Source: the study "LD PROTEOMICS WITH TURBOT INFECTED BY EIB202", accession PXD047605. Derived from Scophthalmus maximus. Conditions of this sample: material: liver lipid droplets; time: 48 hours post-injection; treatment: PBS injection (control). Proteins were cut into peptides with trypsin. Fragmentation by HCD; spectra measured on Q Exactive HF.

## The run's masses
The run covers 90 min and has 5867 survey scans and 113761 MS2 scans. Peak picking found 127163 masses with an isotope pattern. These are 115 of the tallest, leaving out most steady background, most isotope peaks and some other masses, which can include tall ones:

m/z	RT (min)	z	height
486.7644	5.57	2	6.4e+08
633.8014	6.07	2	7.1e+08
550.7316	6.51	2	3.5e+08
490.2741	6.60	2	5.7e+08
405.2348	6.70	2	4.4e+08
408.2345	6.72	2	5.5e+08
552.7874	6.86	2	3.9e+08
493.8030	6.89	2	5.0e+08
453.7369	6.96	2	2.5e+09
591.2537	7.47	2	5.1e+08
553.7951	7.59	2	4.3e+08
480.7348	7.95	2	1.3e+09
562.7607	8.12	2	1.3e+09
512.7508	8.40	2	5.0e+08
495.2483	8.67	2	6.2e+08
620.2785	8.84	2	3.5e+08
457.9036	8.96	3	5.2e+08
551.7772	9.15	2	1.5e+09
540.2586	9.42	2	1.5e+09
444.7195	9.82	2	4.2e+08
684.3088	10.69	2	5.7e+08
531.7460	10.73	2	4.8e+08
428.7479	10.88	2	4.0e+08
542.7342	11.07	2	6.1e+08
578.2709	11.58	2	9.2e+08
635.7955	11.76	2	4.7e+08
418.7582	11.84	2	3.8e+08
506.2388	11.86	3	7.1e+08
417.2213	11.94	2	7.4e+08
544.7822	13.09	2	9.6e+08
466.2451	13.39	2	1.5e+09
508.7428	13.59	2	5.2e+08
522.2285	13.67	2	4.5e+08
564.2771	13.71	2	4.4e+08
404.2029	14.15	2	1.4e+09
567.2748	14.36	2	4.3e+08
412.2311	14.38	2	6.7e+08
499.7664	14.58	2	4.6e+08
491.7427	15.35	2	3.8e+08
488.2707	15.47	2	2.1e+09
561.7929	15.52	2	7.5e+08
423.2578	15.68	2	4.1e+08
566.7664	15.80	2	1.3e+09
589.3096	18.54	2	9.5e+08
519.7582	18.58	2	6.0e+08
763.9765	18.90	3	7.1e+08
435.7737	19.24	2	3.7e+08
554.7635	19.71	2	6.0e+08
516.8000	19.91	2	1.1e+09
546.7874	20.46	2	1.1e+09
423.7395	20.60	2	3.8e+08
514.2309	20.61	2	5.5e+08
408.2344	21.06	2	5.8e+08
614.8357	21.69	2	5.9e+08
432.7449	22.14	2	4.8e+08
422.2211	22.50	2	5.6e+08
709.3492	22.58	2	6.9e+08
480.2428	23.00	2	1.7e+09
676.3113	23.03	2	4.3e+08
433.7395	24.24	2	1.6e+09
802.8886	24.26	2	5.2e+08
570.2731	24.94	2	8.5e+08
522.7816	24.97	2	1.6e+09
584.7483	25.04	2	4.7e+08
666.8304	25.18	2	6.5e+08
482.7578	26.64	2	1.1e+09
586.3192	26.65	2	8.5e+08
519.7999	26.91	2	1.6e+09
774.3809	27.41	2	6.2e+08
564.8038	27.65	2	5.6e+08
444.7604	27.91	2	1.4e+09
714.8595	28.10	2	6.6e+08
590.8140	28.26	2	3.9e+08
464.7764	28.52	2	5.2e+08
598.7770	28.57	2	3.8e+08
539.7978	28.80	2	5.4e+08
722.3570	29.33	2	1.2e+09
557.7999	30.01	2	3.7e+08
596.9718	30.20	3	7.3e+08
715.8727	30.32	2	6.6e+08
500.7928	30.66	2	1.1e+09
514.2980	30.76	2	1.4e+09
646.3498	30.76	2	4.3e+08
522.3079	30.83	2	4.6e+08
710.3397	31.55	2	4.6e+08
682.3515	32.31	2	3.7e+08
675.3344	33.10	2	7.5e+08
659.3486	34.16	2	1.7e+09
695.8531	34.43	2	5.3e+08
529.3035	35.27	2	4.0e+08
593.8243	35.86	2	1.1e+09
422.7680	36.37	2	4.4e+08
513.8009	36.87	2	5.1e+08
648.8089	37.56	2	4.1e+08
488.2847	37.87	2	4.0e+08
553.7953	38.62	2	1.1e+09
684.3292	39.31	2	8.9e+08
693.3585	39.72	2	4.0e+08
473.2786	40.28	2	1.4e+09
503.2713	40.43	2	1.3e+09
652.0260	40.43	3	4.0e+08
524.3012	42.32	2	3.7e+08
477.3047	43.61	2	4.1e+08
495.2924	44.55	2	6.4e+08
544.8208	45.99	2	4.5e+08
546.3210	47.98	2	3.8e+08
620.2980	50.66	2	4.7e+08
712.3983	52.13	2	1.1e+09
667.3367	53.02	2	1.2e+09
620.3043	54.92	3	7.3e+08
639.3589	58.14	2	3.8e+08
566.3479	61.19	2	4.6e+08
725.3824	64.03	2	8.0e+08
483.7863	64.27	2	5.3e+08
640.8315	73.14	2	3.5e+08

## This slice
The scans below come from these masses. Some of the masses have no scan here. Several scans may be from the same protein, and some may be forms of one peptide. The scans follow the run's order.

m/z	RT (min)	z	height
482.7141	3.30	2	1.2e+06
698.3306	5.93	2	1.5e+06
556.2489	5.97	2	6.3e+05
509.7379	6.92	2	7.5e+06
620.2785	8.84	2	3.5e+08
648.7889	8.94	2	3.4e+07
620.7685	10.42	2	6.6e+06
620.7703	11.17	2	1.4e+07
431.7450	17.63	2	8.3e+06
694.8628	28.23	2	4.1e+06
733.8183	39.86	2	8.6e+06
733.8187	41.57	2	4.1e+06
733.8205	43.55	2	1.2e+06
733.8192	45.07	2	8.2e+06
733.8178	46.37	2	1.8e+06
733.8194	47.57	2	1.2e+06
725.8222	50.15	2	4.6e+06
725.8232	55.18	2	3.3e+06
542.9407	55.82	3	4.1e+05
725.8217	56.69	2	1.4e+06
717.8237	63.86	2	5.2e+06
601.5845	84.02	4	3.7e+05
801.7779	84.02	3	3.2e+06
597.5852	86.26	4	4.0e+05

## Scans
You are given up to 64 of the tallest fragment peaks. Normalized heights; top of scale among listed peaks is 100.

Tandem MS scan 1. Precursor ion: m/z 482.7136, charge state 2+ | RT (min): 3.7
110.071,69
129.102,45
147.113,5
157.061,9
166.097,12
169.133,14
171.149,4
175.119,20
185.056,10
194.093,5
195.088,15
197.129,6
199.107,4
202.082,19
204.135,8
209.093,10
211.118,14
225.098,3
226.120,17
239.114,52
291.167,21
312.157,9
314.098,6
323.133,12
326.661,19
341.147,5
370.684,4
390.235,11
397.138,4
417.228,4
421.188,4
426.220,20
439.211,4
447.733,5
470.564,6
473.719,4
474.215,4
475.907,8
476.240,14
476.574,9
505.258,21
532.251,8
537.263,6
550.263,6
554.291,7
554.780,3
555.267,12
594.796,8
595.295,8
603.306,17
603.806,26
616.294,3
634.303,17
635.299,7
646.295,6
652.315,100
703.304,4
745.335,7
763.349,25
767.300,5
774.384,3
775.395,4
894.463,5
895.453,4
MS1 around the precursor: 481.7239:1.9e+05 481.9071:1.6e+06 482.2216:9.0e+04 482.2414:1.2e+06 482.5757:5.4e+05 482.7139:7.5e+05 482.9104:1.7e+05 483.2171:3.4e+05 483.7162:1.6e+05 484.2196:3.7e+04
Leading candidate: SNEEDVSGK, very strong
From: Microsomal glutathione S-transferase 1 (MGST1, A0A2U9BAV4)
Matched peaks: y1-H2O = 129.102, y1 = 147.113, b2-NH3 = 185.056, b2 = 202.082, y2 = 204.135, y3 = 291.167, b3-NH3 = 314.098, y4 = 390.235, y5 = 505.258, y6-H2O = 616.294, y6 = 634.303, y7-H2O = 745.335, y7 = 763.349

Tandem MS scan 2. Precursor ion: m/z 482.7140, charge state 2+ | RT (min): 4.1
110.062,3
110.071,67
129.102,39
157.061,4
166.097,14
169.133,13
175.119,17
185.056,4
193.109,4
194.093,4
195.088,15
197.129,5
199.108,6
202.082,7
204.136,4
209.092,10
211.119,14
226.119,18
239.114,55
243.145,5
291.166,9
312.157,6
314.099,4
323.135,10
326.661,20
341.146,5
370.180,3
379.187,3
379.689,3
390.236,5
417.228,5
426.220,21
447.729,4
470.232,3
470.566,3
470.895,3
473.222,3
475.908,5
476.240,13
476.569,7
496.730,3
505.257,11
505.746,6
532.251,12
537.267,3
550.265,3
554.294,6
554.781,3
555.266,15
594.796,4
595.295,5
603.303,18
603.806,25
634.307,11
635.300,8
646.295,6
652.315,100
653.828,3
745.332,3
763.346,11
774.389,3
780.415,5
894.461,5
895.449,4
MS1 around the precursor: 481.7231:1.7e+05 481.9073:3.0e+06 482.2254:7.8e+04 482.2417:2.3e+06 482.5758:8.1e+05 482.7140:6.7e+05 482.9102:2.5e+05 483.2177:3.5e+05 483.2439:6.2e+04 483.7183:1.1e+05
The same precursor as scan 1 and at about the same time. Shared peaks include that scan's b2, y2, y3, y4, y5, y6 and y7.
Leading candidate: SNEEDVSGK, strong
From: Microsomal glutathione S-transferase 1 (MGST1, A0A2U9BAV4)
Matched peaks: y1-H2O = 129.102, b2-NH3 = 185.056, b2 = 202.082, y2 = 204.136, y3 = 291.166, b3-NH3 = 314.099, y4 = 390.236, y5 = 505.257, y6 = 634.307, y7-H2O = 745.332, y7 = 763.346

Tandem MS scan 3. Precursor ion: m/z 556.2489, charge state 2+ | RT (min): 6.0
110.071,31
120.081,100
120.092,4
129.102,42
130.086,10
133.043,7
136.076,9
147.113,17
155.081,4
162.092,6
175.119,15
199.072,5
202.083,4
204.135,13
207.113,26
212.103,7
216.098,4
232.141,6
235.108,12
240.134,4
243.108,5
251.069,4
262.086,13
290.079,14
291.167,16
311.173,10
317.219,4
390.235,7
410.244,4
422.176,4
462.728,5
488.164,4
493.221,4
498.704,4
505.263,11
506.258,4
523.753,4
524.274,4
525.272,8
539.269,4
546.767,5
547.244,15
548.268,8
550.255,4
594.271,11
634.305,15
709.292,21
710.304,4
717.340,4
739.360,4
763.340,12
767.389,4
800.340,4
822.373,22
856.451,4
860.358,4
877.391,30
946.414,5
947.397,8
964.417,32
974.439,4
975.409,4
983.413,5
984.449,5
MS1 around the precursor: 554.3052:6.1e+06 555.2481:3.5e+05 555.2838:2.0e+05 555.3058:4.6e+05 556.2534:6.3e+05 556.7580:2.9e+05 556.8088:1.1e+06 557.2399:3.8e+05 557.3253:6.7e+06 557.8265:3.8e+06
Relative to scan 2, this peptide measures about 147.07 Da heavier. Recurring here: that scan's y2, y3, y4, y5 and y6.
Leading candidate: FSNEEDVSGK, very strong
From: Microsomal glutathione S-transferase 1 (MGST1, A0A2U9BAV4)
Matched peaks: imm F = 120.081, y1-H2O = 129.102, y1-NH3 = 130.086, y1 = 147.113, internal SN = 202.083, y2 = 204.135, a2 = 207.113, b2 = 235.108, y3 = 291.167, y4 = 390.235, internal NEED = 488.164, y5 = 505.263, precursor-H2O^2 = 547.244, y6 = 634.305, y8-NH3 = 860.358, y8 = 877.391, y9-H2O = 946.414, y9-NH3 = 947.397, y9 = 964.417

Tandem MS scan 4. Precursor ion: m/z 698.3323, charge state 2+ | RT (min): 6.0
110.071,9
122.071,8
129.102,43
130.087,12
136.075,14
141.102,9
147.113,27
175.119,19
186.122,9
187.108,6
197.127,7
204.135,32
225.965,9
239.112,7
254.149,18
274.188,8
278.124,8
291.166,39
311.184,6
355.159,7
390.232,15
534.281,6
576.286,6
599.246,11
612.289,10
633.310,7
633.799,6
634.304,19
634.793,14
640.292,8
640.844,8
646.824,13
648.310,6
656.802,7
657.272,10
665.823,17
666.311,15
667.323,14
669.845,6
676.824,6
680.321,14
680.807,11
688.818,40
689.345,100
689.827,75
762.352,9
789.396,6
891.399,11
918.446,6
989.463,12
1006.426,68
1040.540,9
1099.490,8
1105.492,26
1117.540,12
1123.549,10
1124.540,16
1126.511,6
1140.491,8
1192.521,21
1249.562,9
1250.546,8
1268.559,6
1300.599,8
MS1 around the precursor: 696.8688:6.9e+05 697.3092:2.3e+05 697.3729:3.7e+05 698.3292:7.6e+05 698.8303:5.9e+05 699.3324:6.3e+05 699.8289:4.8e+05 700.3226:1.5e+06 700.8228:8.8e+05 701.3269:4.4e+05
Relative to scan 3, this peptide measures about 284.17 Da heavier. Recurring here: that scan's y1, y2, y3, y4 and y6.
Leading candidate: RGAFSNEEDVSGK, very strong
From: Microsomal glutathione S-transferase 1 (MGST1, A0A2U9BAV4)
Matched peaks: y1-H2O = 129.102, y1-NH3 = 130.087, y1 = 147.113, y2-H2O = 186.122, y2-NH3 = 187.108, y2 = 204.135, y3 = 291.166, y4 = 390.232, b6 = 633.310, y6 = 634.304, b7 = 762.352, b8 = 891.399, b9 = 1006.426, b10 = 1105.492, b11 = 1192.521

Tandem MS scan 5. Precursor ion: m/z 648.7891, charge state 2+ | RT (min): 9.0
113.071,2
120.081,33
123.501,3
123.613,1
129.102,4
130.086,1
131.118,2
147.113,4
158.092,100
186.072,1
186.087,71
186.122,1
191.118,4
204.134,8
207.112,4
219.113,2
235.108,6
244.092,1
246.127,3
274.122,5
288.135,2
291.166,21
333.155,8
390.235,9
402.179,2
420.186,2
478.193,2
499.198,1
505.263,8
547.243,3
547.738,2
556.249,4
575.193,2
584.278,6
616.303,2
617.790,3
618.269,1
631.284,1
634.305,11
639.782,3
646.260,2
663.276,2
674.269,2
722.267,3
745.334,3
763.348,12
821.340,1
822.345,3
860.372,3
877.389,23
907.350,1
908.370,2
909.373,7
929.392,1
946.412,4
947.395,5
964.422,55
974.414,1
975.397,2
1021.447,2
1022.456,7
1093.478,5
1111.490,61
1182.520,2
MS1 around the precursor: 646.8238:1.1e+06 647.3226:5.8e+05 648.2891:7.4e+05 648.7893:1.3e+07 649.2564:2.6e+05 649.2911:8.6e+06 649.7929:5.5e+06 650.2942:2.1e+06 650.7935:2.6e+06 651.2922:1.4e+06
Against scan 4, this peptide measures about 99.09 Da lighter. The peaks in common include scan 4's y1, y2, y3, y4 and y6. Shifted by that mass: scan 4's b7 to 663.276 (b6 here), b9 to 907.350 (b8 here).
Leading candidate: [Carbamidomethyl]-GAFSNEEDVSGK, moderate
From: Microsomal glutathione S-transferase 1 (MGST1, A0A2U9BAV4), if the peptide is right
Matched peaks: imm F = 120.081, y1-H2O = 129.102, y1-NH3 = 130.086, y1 = 147.113, a2 = 158.092, b2 = 186.087, y2-H2O = 186.122, internal AF-CO = 191.118, y2 = 204.134, internal FS-CO = 207.112, internal AF = 219.113, internal FS = 235.108, internal NE = 244.092, y3 = 291.166, b3 = 333.155, y4 = 390.235, b4-H2O = 402.179, b4 = 420.186, internal FSNE = 478.193, y5 = 505.263, y10-H2O^2 = 547.243, y10-NH3^2 = 547.738, y10^2 = 556.249, y6 = 634.305, precursor-H2O^2 = 639.782, b6 = 663.276, y7-H2O = 745.334, y7 = 763.348, y8 = 877.389, b8 = 907.350, y9-H2O = 946.412, y9-NH3 = 947.395, y9 = 964.422, y10-H2O = 1093.478, y10 = 1111.490, y11 = 1182.520

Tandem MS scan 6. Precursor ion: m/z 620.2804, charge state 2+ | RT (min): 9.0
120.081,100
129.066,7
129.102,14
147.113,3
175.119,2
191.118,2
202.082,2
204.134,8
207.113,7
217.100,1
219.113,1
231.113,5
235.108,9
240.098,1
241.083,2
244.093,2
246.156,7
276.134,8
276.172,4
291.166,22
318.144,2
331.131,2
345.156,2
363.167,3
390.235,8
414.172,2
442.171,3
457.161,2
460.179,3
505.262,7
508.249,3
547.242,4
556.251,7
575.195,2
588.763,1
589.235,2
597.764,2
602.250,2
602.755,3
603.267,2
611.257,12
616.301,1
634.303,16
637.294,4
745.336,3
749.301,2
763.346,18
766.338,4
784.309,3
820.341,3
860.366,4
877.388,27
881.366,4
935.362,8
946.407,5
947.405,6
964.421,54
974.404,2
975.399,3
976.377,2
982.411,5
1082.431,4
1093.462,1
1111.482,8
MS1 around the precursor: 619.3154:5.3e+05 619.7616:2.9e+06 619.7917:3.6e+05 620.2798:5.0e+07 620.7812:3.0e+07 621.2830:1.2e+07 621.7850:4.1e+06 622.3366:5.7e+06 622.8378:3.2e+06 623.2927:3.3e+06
Against scan 3, the neutral mass is about 128.06 Da heavier. Recurring here: that scan's y1, y2, y3, y4, y5, y6, y8 and y9. Moved by the same mass: scan 3's b2 to 363.167 (b4 here).
Leading candidate: GAFSNEEDVSGK, very strong
From: Microsomal glutathione S-transferase 1 (MGST1, A0A2U9BAV4)
Matched peaks: imm F = 120.081, b2 = 129.066, y1-H2O = 129.102, y1 = 147.113, internal AF-CO = 191.118, internal SN = 202.082, y2 = 204.134, internal FS-CO = 207.113, internal AF = 219.113, internal FS = 235.108, internal NE = 244.093, b3 = 276.134, y3 = 291.166, b4-H2O = 345.156, b4 = 363.167, y4 = 390.235, b5-NH3 = 460.179, y5 = 505.262, y10-H2O^2 = 547.242, y10^2 = 556.251, y6 = 634.303, y7-H2O = 745.336, y7 = 763.346, y8-NH3 = 860.366, y8 = 877.388, y9-H2O = 946.407, y9-H2O 13C = 947.405, y9 = 964.421, y10 = 1111.482

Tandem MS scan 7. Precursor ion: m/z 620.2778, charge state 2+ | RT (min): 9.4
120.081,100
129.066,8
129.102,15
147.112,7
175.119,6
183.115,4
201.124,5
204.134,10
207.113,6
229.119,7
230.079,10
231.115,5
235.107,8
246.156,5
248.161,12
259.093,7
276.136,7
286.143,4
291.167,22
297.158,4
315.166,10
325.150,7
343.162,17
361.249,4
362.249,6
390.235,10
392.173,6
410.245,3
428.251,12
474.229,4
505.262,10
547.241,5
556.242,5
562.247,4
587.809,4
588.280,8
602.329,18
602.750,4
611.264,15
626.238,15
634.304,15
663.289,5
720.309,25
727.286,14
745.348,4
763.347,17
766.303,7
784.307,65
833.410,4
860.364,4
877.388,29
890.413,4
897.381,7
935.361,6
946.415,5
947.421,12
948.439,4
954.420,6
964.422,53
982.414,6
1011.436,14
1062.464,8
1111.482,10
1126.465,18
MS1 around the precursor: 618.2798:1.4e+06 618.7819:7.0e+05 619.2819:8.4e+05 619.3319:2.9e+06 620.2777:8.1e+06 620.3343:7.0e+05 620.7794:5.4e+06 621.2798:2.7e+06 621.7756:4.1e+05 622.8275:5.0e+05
The same precursor as scan 6 and at about the same time. Shared peaks include that scan's y3, y4, y5, y6, y7, y8, y9 and y10.
Leading candidate: GAFSNEEDVSGK, very strong
From: Microsomal glutathione S-transferase 1 (MGST1, A0A2U9BAV4)
Matched peaks: imm F = 120.081, b2 = 129.066, y1-H2O = 129.102, y1 = 147.112, y2 = 204.134, internal FS-CO = 207.113, internal FS = 235.107, internal EE = 259.093, b3 = 276.136, y3 = 291.167, y4 = 390.235, y5 = 505.262, y10-H2O^2 = 547.241, y6 = 634.304, y7 = 763.347, y8-NH3 = 860.364, y8 = 877.388, y9-H2O = 946.415, y9 = 964.422, y10 = 1111.482

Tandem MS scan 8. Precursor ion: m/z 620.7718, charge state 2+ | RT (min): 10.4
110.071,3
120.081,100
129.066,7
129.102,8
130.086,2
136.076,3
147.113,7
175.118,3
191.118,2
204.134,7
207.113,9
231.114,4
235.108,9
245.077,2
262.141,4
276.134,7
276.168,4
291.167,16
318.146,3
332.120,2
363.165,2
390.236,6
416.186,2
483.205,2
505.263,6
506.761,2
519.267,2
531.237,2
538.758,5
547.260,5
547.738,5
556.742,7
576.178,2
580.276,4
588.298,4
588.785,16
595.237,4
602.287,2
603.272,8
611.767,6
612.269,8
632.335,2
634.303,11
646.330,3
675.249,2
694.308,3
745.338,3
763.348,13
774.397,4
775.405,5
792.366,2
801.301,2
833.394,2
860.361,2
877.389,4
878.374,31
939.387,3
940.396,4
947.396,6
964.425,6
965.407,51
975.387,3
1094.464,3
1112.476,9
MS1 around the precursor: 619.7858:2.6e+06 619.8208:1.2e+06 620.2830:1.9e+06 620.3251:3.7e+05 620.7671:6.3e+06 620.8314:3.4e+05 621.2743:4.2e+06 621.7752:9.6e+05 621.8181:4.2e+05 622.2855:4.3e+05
Against scan 6, this peptide measures about 0.98 Da heavier. Recurring here: that scan's b4, y1, y2, y3, y4, y5, y6 and y7. Shifted by that mass, divided by the ion's charge: scan 6's y8 to 878.374, y9 to 965.407, y10 to 1112.476, y10^2 to 556.742.
Leading candidate: GAFSN[Deamidated]EEDVSGK, very strong
From: Microsomal glutathione S-transferase 1 (MGST1, A0A2U9BAV4)
Matched peaks: imm F = 120.081, b2 = 129.066, y1-H2O = 129.102, y1-NH3 = 130.086, y1 = 147.113, y2 = 204.134, internal FS-CO = 207.113, internal FS = 235.108, internal N[Deamidated]E = 245.077, b3 = 276.134, y3 = 291.167, b4 = 363.165, y4 = 390.236, y9^2 = 483.205, y5 = 505.263, y10-H2O^2 = 547.738, y10^2 = 556.742, precursor-H2O^2 = 611.767, precursor-H2O^2 13C = 612.269, y6 = 634.303, y7-H2O = 745.338, y7 = 763.348, y8-H2O = 860.361, y8 = 878.374, y9-H2O = 947.396, y9 = 965.407, y10-H2O = 1094.464, y10 = 1112.476

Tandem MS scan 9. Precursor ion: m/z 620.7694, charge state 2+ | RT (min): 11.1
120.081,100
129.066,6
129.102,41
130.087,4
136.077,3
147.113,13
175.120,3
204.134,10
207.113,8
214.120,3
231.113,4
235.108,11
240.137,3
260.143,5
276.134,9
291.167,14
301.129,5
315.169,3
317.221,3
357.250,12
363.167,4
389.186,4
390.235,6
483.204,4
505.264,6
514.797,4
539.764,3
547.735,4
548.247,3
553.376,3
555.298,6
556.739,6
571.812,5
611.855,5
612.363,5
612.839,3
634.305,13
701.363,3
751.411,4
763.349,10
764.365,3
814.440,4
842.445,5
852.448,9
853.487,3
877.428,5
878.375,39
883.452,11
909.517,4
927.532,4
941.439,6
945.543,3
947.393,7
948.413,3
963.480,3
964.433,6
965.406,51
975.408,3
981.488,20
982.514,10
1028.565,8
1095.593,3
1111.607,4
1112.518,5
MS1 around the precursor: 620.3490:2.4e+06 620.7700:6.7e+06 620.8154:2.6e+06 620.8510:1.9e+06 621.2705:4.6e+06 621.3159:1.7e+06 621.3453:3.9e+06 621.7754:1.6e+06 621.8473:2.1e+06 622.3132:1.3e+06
Same precursor as scan 8. Shared peaks include scan 8's y4, y5, y6, y7, y8, y9, y9^2 and y10^2.
Leading candidate: GAFSN[Deamidated]EEDVSGK, very strong
From: Microsomal glutathione S-transferase 1 (MGST1, A0A2U9BAV4)
Matched peaks: imm F = 120.081, b2 = 129.066, y1-H2O = 129.102, y1-NH3 = 130.087, y1 = 147.113, y2 = 204.134, internal FS-CO = 207.113, internal FS = 235.108, b3 = 276.134, y3 = 291.167, b4 = 363.167, y4 = 390.235, y9^2 = 483.204, y5 = 505.264, y10-H2O^2 = 547.735, y10^2 = 556.739, y6 = 634.305, y7 = 763.349, y8 = 878.375, y9-H2O = 947.393, y9 = 965.406

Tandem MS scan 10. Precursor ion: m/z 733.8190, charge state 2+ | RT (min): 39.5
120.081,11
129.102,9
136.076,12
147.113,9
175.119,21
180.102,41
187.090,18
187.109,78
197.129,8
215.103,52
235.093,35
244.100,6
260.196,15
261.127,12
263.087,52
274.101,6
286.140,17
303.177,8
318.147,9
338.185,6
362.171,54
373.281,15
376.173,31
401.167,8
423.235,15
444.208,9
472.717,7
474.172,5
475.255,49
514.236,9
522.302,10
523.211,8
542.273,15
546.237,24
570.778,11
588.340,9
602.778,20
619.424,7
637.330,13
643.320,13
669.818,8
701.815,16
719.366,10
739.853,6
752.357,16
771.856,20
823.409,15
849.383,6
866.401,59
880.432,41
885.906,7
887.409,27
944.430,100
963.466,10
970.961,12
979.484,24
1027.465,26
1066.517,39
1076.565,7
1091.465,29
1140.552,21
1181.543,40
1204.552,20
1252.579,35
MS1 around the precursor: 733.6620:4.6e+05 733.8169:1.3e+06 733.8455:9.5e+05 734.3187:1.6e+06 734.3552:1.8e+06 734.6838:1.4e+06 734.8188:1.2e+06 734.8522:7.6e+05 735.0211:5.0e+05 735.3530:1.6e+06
Leading candidate: MMLM[Oxidation]GPM[Oxidation]TGFYR, very strong
From: Microsomal glutathione S-transferase 1 (MGST1, A0A2U9BAV4)
Matched peaks: imm F = 120.081, imm Y = 136.076, y1 = 175.119, a2 = 235.093, b2 = 263.087, internal LM[Oxidation]G = 318.147, y2 = 338.185, b3 = 376.173, y7^2 = 444.208, y8^2 = 472.717, y9-CH4SO^2 = 514.236, b4 = 523.211, y4 = 542.273, y9^2 = 546.237, y10-CH4SO^2 = 570.778, y10^2 = 602.778, y5 = 643.320, precursor-CH4SO^2 = 701.815, y7-CH4SO = 823.409, y8-CH4SO = 880.432, y7 = 887.409, y8 = 944.430, y9-CH4SO = 1027.465, y9 = 1091.465, y10-CH4SO = 1140.552, y10 = 1204.552
Probable second peptide in the scan: DVADSLNDDVTFR (2+), giving b2 = 215.103, b3 = 286.140, b4 = 401.167, y3 = 423.235, y4 = 522.302, y5 = 637.330, y6 = 752.357, y7 = 866.401, y8 = 979.484, y9 = 1066.517, y10 = 1181.543, y11 = 1252.579

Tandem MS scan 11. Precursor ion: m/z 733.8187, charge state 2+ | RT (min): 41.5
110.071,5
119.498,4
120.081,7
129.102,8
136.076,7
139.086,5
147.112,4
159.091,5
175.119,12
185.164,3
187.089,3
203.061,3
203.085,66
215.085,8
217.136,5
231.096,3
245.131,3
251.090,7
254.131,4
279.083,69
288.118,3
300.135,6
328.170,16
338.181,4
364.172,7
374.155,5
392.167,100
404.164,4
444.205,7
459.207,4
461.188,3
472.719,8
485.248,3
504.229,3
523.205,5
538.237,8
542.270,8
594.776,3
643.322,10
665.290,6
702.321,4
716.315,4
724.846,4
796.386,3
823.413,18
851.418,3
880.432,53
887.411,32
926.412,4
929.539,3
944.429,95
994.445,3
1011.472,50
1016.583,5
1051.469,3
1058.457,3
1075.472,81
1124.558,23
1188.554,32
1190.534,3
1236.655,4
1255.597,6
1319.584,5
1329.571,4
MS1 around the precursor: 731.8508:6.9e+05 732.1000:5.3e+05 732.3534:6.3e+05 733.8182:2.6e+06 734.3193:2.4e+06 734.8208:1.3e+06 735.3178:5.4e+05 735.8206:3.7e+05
Same precursor as scan 10, but 2 min later. A modification may sit on another residue here, which would move the fragments between the two sites. Shared peaks include scan 10's y1, y2, y4, y5, y7, y7^2, y8 and y8^2.
Leading candidate: M[Oxidation]MLMGPM[Oxidation]TGFYR, strong or MM[Oxidation]LMGPM[Oxidation]TGFYR, very weak
Too few site-determining ions to place the modification firmly.
From: Microsomal glutathione S-transferase 1 (MGST1, A0A2U9BAV4)
Matched peaks (best match): imm F = 120.081, imm Y = 136.076, y1 = 175.119, b2-CH4SO = 215.085, internal ML-CO = 217.136, internal ML = 245.131, a2 = 251.090, b2 = 279.083, b3-CH4SO = 328.170, y2 = 338.181, a3 = 364.172, b3-H2O = 374.155, b3 = 392.167, y7^2 = 444.205, b4-CH4SO = 459.207, y8^2 = 472.719, y3 = 485.248, b4 = 523.205, y9^2 = 538.237, y4 = 542.270, y10^2 = 594.776, y5 = 643.322, y7-CH4SO = 823.413, y8-CH4SO = 880.432, y7 = 887.411, y8-H2O = 926.412, y8 = 944.429, y9-CH4SO = 1011.472, y9-NH3 = 1058.457, y9 = 1075.472, y10-CH4SO = 1124.558, y10 = 1188.554, y11-CH4SO = 1255.597, y11 = 1319.584

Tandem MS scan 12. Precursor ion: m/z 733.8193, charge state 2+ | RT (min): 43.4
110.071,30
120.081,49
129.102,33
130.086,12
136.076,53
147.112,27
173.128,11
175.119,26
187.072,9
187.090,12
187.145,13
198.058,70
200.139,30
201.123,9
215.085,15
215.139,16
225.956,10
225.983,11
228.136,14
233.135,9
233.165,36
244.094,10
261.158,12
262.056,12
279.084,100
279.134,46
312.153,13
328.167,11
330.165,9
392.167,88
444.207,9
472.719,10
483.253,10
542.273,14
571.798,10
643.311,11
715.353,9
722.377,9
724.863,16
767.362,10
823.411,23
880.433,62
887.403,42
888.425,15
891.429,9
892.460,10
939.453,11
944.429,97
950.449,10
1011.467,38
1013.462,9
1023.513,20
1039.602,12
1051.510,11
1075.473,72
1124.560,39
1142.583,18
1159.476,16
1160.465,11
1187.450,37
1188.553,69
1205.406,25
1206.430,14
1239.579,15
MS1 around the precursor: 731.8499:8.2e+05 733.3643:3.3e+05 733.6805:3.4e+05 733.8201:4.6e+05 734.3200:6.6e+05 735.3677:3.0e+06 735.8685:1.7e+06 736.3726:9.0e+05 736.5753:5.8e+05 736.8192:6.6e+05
The same precursor as scan 10, but 4 min later. A modification may sit on another residue here, which would move the fragments between the two sites. Shared peaks include scan 10's y1, y4, y7, y7^2, y8 and y8^2.
Leading candidate: MM[Oxidation]LMGPM[Oxidation]TGFYR, strong or M[Oxidation]MLMGPM[Oxidation]TGFYR, very weak
Too few site-determining ions to place the modification firmly.
From: Microsomal glutathione S-transferase 1 (MGST1, A0A2U9BAV4)
Matched peaks (best match): imm F = 120.081, imm Y = 136.076, y1 = 175.119, b2-CH4SO = 215.085, b2 = 279.084, b3-CH4SO = 328.167, b3 = 392.167, y7^2 = 444.207, y8^2 = 472.719, y4 = 542.273, y7-CH4SO = 823.411, y8-CH4SO = 880.433, y7 = 887.403, y8 = 944.429, y9-CH4SO = 1011.467, y9 = 1075.473, y10-CH4SO = 1124.560, y10 = 1188.553

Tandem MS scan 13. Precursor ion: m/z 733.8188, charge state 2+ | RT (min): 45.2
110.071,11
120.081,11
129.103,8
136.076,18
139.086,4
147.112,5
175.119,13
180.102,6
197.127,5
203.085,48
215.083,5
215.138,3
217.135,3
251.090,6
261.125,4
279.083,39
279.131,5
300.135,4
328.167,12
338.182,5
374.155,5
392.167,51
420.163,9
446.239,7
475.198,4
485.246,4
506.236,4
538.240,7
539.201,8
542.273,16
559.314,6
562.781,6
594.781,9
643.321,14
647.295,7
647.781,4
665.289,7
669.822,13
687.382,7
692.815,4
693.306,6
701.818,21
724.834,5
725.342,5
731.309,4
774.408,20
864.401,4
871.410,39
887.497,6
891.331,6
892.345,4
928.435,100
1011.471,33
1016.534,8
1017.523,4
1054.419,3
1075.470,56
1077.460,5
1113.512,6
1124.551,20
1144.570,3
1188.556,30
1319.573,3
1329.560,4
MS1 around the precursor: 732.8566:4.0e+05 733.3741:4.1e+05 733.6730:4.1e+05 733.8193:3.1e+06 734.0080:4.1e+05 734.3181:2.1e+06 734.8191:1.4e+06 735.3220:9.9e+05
The same precursor as scan 11, but 4 min later. A modification may sit on another residue here, which would move the fragments between the two sites. Shared peaks include that scan's y2, y3, y4, y5, y9, y9^2, y10 and y10^2.
Leading candidate: M[Oxidation]MLM[Oxidation]GPMTGFYR, moderate or MM[Oxidation]LM[Oxidation]GPMTGFYR, very weak
Too few site-determining ions to place the modification firmly.
From: Microsomal glutathione S-transferase 1 (MGST1, A0A2U9BAV4)
Matched peaks (best match): imm F = 120.081, imm Y = 136.076, y1 = 175.119, b2-CH4SO = 215.083, a2 = 251.090, internal LM[Oxidation] = 261.125, b2 = 279.083, b3-CH4SO = 328.167, y2 = 338.182, b3-H2O = 374.155, b3 = 392.167, y3 = 485.246, y9-CH4SO^2 = 506.236, y9^2 = 538.240, b4 = 539.201, y4 = 542.273, y10-CH4SO^2 = 562.781, y10^2 = 594.781, y5 = 643.321, precursor-CH4SO^2 = 701.818, y7 = 871.410, y8 = 928.435, y9-CH4SO = 1011.471, y9 = 1075.470, y10-CH4SO = 1124.551, y10 = 1188.556
Probable second peptide in the scan: VAHM[Oxidation]EFC[Carbamidomethyl]YQELSQLAAER (3+), giving y4 = 446.239, y6 = 687.382, y7 = 774.408, y8 = 887.497, y9 = 1016.534

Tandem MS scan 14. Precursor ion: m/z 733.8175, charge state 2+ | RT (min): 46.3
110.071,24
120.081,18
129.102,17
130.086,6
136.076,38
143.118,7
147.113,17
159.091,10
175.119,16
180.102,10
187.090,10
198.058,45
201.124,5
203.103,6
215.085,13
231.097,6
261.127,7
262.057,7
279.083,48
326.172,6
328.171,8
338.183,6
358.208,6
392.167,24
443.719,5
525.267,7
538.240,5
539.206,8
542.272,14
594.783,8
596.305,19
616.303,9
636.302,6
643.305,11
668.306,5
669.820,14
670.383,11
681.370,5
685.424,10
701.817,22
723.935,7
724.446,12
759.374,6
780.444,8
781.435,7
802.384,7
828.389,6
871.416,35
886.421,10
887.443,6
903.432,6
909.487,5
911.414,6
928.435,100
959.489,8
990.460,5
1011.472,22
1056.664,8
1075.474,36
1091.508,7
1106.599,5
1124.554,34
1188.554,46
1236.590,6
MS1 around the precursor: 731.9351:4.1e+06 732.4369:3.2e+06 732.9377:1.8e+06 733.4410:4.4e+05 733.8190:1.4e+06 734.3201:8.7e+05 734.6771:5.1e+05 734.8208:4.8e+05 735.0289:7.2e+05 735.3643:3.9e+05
The same precursor as scan 11, but 5 min later. A modification may sit on another residue here, which would move the fragments between the two sites. Shared peaks include scan 11's b3, y1, y2, y4, y9, y9^2, y10 and y10^2.
Leading candidate: MM[Oxidation]LM[Oxidation]GPMTGFYR, strong or M[Oxidation]MLM[Oxidation]GPMTGFYR, very weak
Too few site-determining ions to place the modification firmly.
From: Microsomal glutathione S-transferase 1 (MGST1, A0A2U9BAV4)
Matched peaks (best match): imm F = 120.081, imm Y = 136.076, y1 = 175.119, b2-CH4SO = 215.085, internal M[Oxidation]L = 261.127, b2 = 279.083, b3-CH4SO = 328.171, y2 = 338.183, b3 = 392.167, y9^2 = 538.240, b4 = 539.206, y4 = 542.272, y10^2 = 594.783, y11-CH4SO^2 = 636.302, y11^2 = 668.306, precursor-CH4SO^2 = 701.817, y7 = 871.416, y8-NH3 = 911.414, y8 = 928.435, y9-CH4SO = 1011.472, y9 = 1075.474, y10-CH4SO = 1124.554, y10 = 1188.554

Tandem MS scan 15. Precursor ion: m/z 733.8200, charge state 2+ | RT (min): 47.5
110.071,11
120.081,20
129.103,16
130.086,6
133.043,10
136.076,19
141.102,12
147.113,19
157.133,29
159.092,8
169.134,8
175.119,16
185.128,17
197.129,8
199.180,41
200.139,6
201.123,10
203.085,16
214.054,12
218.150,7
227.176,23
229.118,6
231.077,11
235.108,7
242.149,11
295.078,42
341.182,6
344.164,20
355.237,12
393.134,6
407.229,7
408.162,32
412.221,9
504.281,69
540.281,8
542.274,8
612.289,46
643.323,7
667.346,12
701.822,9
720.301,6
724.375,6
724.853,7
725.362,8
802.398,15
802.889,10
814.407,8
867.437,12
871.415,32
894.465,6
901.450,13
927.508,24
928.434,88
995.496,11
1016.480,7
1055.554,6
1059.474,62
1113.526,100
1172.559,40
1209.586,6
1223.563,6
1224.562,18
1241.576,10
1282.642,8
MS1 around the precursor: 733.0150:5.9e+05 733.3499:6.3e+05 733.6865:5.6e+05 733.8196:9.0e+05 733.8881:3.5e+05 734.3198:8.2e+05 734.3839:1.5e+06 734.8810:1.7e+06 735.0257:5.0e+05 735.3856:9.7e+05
Same precursor as scan 10, but 8 min later. A modification may sit on another residue here, which would move the fragments between the two sites. Shared peaks include scan 10's y1, y4 and y5.
Leading candidate: M[Oxidation]M[Oxidation]LMGPMTGFYR, very strong
From: Microsomal glutathione S-transferase 1 (MGST1, A0A2U9BAV4)
Matched peaks: imm F = 120.081, imm Y = 136.076, y1 = 175.119, b2 = 295.078, b3-CH4SO = 344.164, b3 = 408.162, y4 = 542.274, y5 = 643.323, precursor-CH4SO^2 = 701.822, y7 = 871.415, y8 = 928.434, y9 = 1059.474, y10 = 1172.559

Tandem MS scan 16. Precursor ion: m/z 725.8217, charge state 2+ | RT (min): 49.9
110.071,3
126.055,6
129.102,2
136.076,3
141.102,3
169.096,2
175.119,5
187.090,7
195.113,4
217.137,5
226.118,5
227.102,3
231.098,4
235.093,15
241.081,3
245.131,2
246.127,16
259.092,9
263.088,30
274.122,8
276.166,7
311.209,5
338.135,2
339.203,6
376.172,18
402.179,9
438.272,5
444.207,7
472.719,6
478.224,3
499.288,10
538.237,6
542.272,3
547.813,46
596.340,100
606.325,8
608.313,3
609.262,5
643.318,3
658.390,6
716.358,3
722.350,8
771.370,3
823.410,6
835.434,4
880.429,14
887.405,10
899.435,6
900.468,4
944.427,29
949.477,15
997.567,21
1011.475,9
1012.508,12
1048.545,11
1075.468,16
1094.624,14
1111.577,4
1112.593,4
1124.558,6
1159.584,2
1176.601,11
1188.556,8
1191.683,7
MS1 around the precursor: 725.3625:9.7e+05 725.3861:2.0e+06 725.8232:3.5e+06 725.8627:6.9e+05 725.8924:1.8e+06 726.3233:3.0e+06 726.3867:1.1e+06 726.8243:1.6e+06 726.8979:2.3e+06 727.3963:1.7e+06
Compared with scan 14, this peptide measures about 15.99 Da lighter. Recurring here: that scan's y1, y4, y9, y9^2 and y10. Moved by the same mass: scan 14's b2 to 263.088, b3 to 376.172.
Leading candidate: MMLMGPM[Oxidation]TGFYR, very strong
From: Microsomal glutathione S-transferase 1 (MGST1, A0A2U9BAV4)
Matched peaks: imm Y = 136.076, y1 = 175.119, a2 = 235.093, b2 = 263.088, b3 = 376.172, y7^2 = 444.207, y8^2 = 472.719, y9^2 = 538.237, y4 = 542.272, y5 = 643.318, y7-CH4SO = 823.410, y8-CH4SO = 880.429, y7 = 887.405, y8 = 944.427, y9-CH4SO = 1011.475, y9 = 1075.468, y10-CH4SO = 1124.558, y10 = 1188.556
Probable second peptide in the scan: C[Carbamidomethyl]LQVNLLMSDTR (2+), giving b2 = 274.122, y2 = 276.166, b3 = 402.179, y4 = 478.224, y5 = 609.262, y6 = 722.350, y7 = 835.434, y8 = 949.477, y9 = 1048.545, y10 = 1176.601

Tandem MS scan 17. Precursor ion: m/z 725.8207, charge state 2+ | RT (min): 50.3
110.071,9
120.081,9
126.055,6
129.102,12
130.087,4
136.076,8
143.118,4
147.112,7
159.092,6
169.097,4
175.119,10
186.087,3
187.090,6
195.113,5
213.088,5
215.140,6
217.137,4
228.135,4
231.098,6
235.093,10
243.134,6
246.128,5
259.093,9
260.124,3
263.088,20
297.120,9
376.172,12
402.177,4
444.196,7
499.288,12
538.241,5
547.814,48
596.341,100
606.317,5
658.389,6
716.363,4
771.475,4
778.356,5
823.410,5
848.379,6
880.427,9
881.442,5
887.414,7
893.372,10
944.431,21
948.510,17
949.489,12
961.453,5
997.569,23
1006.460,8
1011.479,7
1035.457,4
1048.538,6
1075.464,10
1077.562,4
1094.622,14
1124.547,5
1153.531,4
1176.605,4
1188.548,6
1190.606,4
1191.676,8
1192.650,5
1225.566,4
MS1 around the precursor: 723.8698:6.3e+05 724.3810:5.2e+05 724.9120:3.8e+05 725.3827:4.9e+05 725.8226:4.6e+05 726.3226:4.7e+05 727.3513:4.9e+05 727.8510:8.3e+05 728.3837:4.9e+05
Same precursor as scan 16 and at about the same time. The peaks in common include that scan's b2, b3, y1, y7, y8, y9, y9^2 and y10.
Leading candidate: MMLMGPM[Oxidation]TGFYR, strong
From: Microsomal glutathione S-transferase 1 (MGST1, A0A2U9BAV4)
Matched peaks: imm F = 120.081, imm Y = 136.076, y1 = 175.119, a2 = 235.093, b2 = 263.088, b3 = 376.172, y9^2 = 538.241, y7-CH4SO = 823.410, y8-CH4SO = 880.427, y7 = 887.414, y8 = 944.431, y9-CH4SO = 1011.479, y9 = 1075.464, y10 = 1188.548
Probable second peptide in the scan: EEPPPEIAAEVLR (2+), giving b2 = 259.093, y6 = 658.389, y7 = 771.475, y9 = 997.569, y10 = 1094.622, y11 = 1191.676

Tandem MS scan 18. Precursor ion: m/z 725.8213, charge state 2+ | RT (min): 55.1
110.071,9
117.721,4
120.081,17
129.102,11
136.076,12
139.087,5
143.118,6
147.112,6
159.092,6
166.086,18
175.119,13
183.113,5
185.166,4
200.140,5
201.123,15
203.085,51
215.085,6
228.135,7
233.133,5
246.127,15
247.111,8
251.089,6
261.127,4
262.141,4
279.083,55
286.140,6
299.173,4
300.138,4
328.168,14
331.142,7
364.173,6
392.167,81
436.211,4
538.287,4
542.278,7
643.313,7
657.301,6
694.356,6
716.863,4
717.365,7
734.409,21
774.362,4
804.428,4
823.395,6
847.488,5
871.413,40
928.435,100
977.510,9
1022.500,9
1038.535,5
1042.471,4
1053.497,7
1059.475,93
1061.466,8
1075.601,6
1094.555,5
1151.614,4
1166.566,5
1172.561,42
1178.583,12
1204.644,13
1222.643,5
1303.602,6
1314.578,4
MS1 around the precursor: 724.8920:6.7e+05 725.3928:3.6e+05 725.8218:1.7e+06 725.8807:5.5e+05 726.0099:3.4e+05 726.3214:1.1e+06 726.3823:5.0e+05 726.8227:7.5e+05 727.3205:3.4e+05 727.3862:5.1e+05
Compared with scan 14, this peptide measures about 15.99 Da lighter. Shared peaks include scan 14's b2, b3, y1, y4, y7 and y8. Shifted by that mass: scan 14's y9 to 1059.475, y10 to 1172.561.
Leading candidate: M[Oxidation]MLMGPMTGFYR, strong or MM[Oxidation]LMGPMTGFYR, very weak
Too few site-determining ions to place the modification firmly.
From: Microsomal glutathione S-transferase 1 (MGST1, A0A2U9BAV4)
Matched peaks (best match): imm F = 120.081, imm Y = 136.076, y1 = 175.119, b2-CH4SO = 215.085, a2 = 251.089, b2 = 279.083, b3-CH4SO = 328.168, a3 = 364.173, b3 = 392.167, y7^2 = 436.211, y4 = 542.278, y6 = 774.362, y7 = 871.413, y8 = 928.435, y9 = 1059.475, y10 = 1172.561, y11 = 1303.602
Probable second peptide in the scan: VM[Oxidation]EDLLPVYIDK (2+), giving y1 = 147.112, b2 = 247.111, y2 = 262.141, y4 = 538.287, y6 = 734.409, y7 = 847.488, y9 = 1075.601, y10 = 1204.644

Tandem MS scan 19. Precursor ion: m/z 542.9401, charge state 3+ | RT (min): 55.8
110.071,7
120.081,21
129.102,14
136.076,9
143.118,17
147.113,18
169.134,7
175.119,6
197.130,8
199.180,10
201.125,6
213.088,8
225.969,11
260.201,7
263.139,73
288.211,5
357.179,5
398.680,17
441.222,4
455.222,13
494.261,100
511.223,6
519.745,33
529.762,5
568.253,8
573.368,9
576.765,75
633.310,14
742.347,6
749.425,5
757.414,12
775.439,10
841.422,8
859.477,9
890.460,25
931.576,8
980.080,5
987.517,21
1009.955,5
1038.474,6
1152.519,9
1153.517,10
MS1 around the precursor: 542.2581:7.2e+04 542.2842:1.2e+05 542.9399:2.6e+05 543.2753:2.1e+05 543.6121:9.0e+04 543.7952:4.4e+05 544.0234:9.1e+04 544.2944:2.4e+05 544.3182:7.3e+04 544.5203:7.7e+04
Leading candidate: RC[Carbamidomethyl]HLNDLENIVPF, very strong
From: Microsomal glutathione S-transferase 1 (MGST1, A0A2U9BAV4)
Matched peaks: imm H = 110.071, imm F = 120.081, internal VP-CO = 169.134, internal VP = 197.130, y2 = 263.139, internal LEN = 357.179, b6^2 = 398.680, b7^2 = 455.222, b8-NH3^2 = 511.223, b8^2 = 519.745, b9-NH3^2 = 568.253, b9^2 = 576.765, b10^2 = 633.310, b8 = 1038.474, b9 = 1152.519, b9 13C = 1153.517

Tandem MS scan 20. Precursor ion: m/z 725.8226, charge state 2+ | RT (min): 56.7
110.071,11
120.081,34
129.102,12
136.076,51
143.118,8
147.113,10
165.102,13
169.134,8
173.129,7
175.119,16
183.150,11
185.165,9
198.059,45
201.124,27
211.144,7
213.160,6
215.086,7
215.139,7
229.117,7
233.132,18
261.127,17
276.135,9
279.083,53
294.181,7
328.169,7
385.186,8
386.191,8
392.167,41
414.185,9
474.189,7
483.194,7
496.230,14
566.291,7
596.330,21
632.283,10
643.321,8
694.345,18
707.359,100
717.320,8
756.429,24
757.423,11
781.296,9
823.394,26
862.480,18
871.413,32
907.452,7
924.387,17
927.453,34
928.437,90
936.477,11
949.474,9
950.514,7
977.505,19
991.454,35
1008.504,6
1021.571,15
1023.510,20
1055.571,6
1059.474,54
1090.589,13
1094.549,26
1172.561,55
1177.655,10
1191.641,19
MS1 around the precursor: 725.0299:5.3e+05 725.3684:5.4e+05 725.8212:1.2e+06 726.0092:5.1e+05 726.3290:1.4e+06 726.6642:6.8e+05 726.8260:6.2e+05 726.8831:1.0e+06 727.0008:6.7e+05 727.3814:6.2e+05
Leading candidate: MM[Oxidation]LMGPMTGFYR, weak or M[Oxidation]MLMGPMTGFYR, weak
Too few site-determining ions to place the modification firmly.
From: Microsomal glutathione S-transferase 1 (MGST1, A0A2U9BAV4)
Matched peaks (best match): imm F = 120.081, imm Y = 136.076, y1 = 175.119, b2-CH4SO = 215.086, b2 = 279.083, b3-CH4SO = 328.169, b3 = 392.167, y5 = 643.321, y7 = 871.413, y8 = 928.437, y9 = 1059.474, y10 = 1172.561

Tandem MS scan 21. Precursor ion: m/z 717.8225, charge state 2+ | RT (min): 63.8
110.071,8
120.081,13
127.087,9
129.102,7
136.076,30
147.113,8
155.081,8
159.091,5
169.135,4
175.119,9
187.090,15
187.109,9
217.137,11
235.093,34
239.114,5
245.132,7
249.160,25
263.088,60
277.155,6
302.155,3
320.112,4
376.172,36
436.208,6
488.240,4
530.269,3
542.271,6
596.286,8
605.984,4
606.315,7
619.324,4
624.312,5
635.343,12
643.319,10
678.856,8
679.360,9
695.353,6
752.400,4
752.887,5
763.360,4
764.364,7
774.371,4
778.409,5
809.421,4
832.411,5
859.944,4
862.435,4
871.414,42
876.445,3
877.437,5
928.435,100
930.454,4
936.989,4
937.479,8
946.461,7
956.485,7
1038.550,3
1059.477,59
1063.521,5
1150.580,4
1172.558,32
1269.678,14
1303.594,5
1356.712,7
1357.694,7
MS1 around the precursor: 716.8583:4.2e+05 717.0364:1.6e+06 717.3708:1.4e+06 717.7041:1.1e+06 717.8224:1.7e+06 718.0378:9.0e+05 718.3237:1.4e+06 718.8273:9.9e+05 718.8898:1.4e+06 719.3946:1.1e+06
Against scan 17, the neutral mass is about 16.00 Da lighter. Shared peaks include scan 17's b2, b3 and y1. Moved by the same mass: scan 17's y7 to 871.414, y8 to 928.435, y9 to 1059.477, y10 to 1172.558.
Leading candidate: MMLMGPMTGFYR, very strong
From: Microsomal glutathione S-transferase 1 (MGST1, A0A2U9BAV4)
Matched peaks: imm F = 120.081, internal GP-CO = 127.087, imm Y = 136.076, internal GP = 155.081, y1 = 175.119, internal ML-CO = 217.137, a2 = 235.093, internal ML = 245.132, b2 = 263.088, internal LMG = 302.155, b3 = 376.172, y7^2 = 436.208, y4 = 542.271, y5 = 643.319, y7 = 871.414, y8 = 928.435, y9 = 1059.477, y10 = 1172.558, y11 = 1303.594
Probable second peptide in the scan: LYGPTNFSPIINHVAC[Carbamidomethyl]FAK (3+), giving y1 = 147.113, b2 = 277.155, y5 = 596.286, y6 = 695.353, y7 = 832.411, y8 = 946.461, y11 = 1269.678, y12 = 1356.712

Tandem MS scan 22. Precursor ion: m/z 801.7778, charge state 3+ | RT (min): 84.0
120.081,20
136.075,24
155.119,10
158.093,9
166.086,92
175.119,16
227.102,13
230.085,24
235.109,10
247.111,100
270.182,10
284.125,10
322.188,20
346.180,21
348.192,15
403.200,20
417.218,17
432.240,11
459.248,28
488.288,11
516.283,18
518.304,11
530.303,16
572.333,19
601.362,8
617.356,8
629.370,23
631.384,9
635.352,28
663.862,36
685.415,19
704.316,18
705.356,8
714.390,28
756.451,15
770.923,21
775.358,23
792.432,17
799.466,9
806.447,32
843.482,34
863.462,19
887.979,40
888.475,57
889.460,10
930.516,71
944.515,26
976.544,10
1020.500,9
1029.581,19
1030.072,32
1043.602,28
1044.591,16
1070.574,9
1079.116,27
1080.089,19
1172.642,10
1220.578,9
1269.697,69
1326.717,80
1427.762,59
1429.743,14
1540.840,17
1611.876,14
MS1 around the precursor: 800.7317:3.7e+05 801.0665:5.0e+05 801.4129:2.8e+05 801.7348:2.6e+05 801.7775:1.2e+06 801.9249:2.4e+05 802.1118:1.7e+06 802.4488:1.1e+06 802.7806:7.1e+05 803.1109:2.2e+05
Leading candidate: VM[Oxidation]VGLLYALTGPELSSALLHFR, very strong
From: Microsomal glutathione S-transferase 1 (MGST1, A0A2U9BAV4)
Matched peaks: imm F = 120.081, imm Y = 136.075, y1-NH3 = 158.093, y1 = 175.119, internal PE = 227.102, internal YA = 235.109, b2 = 247.111, internal VGL = 270.182, internal GPE = 284.125, y2 = 322.188, b3 = 346.180, internal LYA = 348.192, b4 = 403.200, internal M[Oxidation]VGL = 417.218, y3 = 459.248, a5 = 488.288, b5 = 516.283, y4 = 572.333, b6 = 629.370, y11^2 = 635.352, y12^2 = 663.862, y5 = 685.415, y13^2 = 714.390, y6 = 756.451, y14^2 = 770.923, b7 = 792.432, b8-CH4SO = 799.466, y15^2 = 806.447, y7 = 843.482, b8 = 863.462, y16^2 = 887.979, y16^2 13C = 888.475, y8 = 930.516, y17^2 = 944.515, b9 = 976.544, y19^2 = 1029.581, y9 = 1043.602, y20^2 = 1079.116, y10 = 1172.642, y11 = 1269.697, y12 = 1326.717, y13 = 1427.762, y14 = 1540.840, y15 = 1611.876

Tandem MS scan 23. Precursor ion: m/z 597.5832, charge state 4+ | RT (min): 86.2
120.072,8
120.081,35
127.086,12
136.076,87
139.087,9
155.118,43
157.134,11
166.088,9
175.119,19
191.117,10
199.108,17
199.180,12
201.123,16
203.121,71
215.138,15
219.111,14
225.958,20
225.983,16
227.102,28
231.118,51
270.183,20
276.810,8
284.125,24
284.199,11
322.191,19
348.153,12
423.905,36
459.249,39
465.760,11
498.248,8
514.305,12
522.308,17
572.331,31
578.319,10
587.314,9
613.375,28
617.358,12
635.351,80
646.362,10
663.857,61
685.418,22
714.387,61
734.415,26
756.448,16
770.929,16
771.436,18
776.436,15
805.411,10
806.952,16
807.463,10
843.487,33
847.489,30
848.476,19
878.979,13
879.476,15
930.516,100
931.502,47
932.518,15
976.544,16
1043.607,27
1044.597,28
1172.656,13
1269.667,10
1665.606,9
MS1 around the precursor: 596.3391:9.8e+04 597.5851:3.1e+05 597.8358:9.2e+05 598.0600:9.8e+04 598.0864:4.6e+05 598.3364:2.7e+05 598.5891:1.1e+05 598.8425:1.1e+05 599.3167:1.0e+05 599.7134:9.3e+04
Compared with scan 22, this peptide measures about 16.01 Da lighter. Recurring here: that scan's y7, y8, y9, y10, y11^2, y12^2, y13^2 and y14^2. Moved by the same mass: that scan's b6 to 613.375, b7 to 776.436.
Leading candidate: VMVGLLYALTGPELSSALLHFR, very strong
From: Microsomal glutathione S-transferase 1 (MGST1, A0A2U9BAV4)
Matched peaks: imm F = 120.081, imm Y = 136.076, y1 = 175.119, internal PE-CO = 199.108, internal LS = 201.123, a2 = 203.121, internal LT = 215.138, internal PE = 227.102, b2 = 231.118, internal VGL = 270.183, internal GPE = 284.125, internal GLL = 284.199, y2 = 322.191, y11^3 = 423.905, y3 = 459.249, y8^2 = 465.760, y9^2 = 522.308, y4 = 572.331, y10-NH3^2 = 578.319, b6 = 613.375, y11^2 = 635.351, y12^2 = 663.857, y5 = 685.418, y13^2 = 714.387, y6 = 756.448, y14^2 = 770.929, y14^2 13C = 771.436, b7 = 776.436, y7 = 843.487, b8 = 847.489, y16-H2O^2 = 878.979, y16-NH3^2 = 879.476, y8 = 930.516, y9 = 1043.607, y10 = 1172.656

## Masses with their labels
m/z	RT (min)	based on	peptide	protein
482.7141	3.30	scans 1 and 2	SNEEDVSGK	MGST1
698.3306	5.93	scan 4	RGAFSNEEDVSGK	MGST1
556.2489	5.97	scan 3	FSNEEDVSGK	MGST1
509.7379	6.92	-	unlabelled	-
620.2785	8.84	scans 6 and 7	GAFSNEEDVSGK	MGST1
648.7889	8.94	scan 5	[Carbamidomethyl]-GAFSNEEDVSGK (uncertain)	MGST1, if the peptide is right
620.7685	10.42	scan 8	GAFSN[Deamidated]EEDVSGK	MGST1
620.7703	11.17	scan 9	GAFSN[Deamidated]EEDVSGK	MGST1
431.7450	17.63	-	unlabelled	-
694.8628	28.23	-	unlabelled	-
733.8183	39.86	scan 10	MMLM[Oxidation]GPM[Oxidation]TGFYR	MGST1
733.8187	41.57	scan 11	M[Oxidation]MLMGPM[Oxidation]TGFYR (site uncertain)	MGST1
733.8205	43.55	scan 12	MM[Oxidation]LMGPM[Oxidation]TGFYR (site uncertain)	MGST1
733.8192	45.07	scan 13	M[Oxidation]MLM[Oxidation]GPMTGFYR (site uncertain)	MGST1
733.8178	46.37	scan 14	MM[Oxidation]LM[Oxidation]GPMTGFYR (site uncertain)	MGST1
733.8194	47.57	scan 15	M[Oxidation]M[Oxidation]LMGPMTGFYR	MGST1
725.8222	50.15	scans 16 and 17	MMLMGPM[Oxidation]TGFYR	MGST1
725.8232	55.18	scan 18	M[Oxidation]MLMGPMTGFYR (site uncertain)	MGST1
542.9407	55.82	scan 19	RC[Carbamidomethyl]HLNDLENIVPF	MGST1
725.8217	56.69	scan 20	MM[Oxidation]LMGPMTGFYR (site uncertain)	MGST1
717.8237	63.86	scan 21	MMLMGPMTGFYR	MGST1
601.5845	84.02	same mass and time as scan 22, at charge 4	VM[Oxidation]VGLLYALTGPELSSALLHFR	MGST1
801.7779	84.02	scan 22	VM[Oxidation]VGLLYALTGPELSSALLHFR	MGST1
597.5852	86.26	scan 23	VMVGLLYALTGPELSSALLHFR	MGST1

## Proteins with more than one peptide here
- Scans 1, 2, 3, 4, 6, 7, 8, 9, 10, 11, 12, 13, 14, 15, 16, 17, 18, 19, 20, 21, 22 and 23: 7 peptides of Microsomal glutathione S-transferase 1 (MGST1, A0A2U9BAV4). These scans cover residues 24-35, 38-50 and 70-104 of its 151 residues. Scan 5 may belong here too.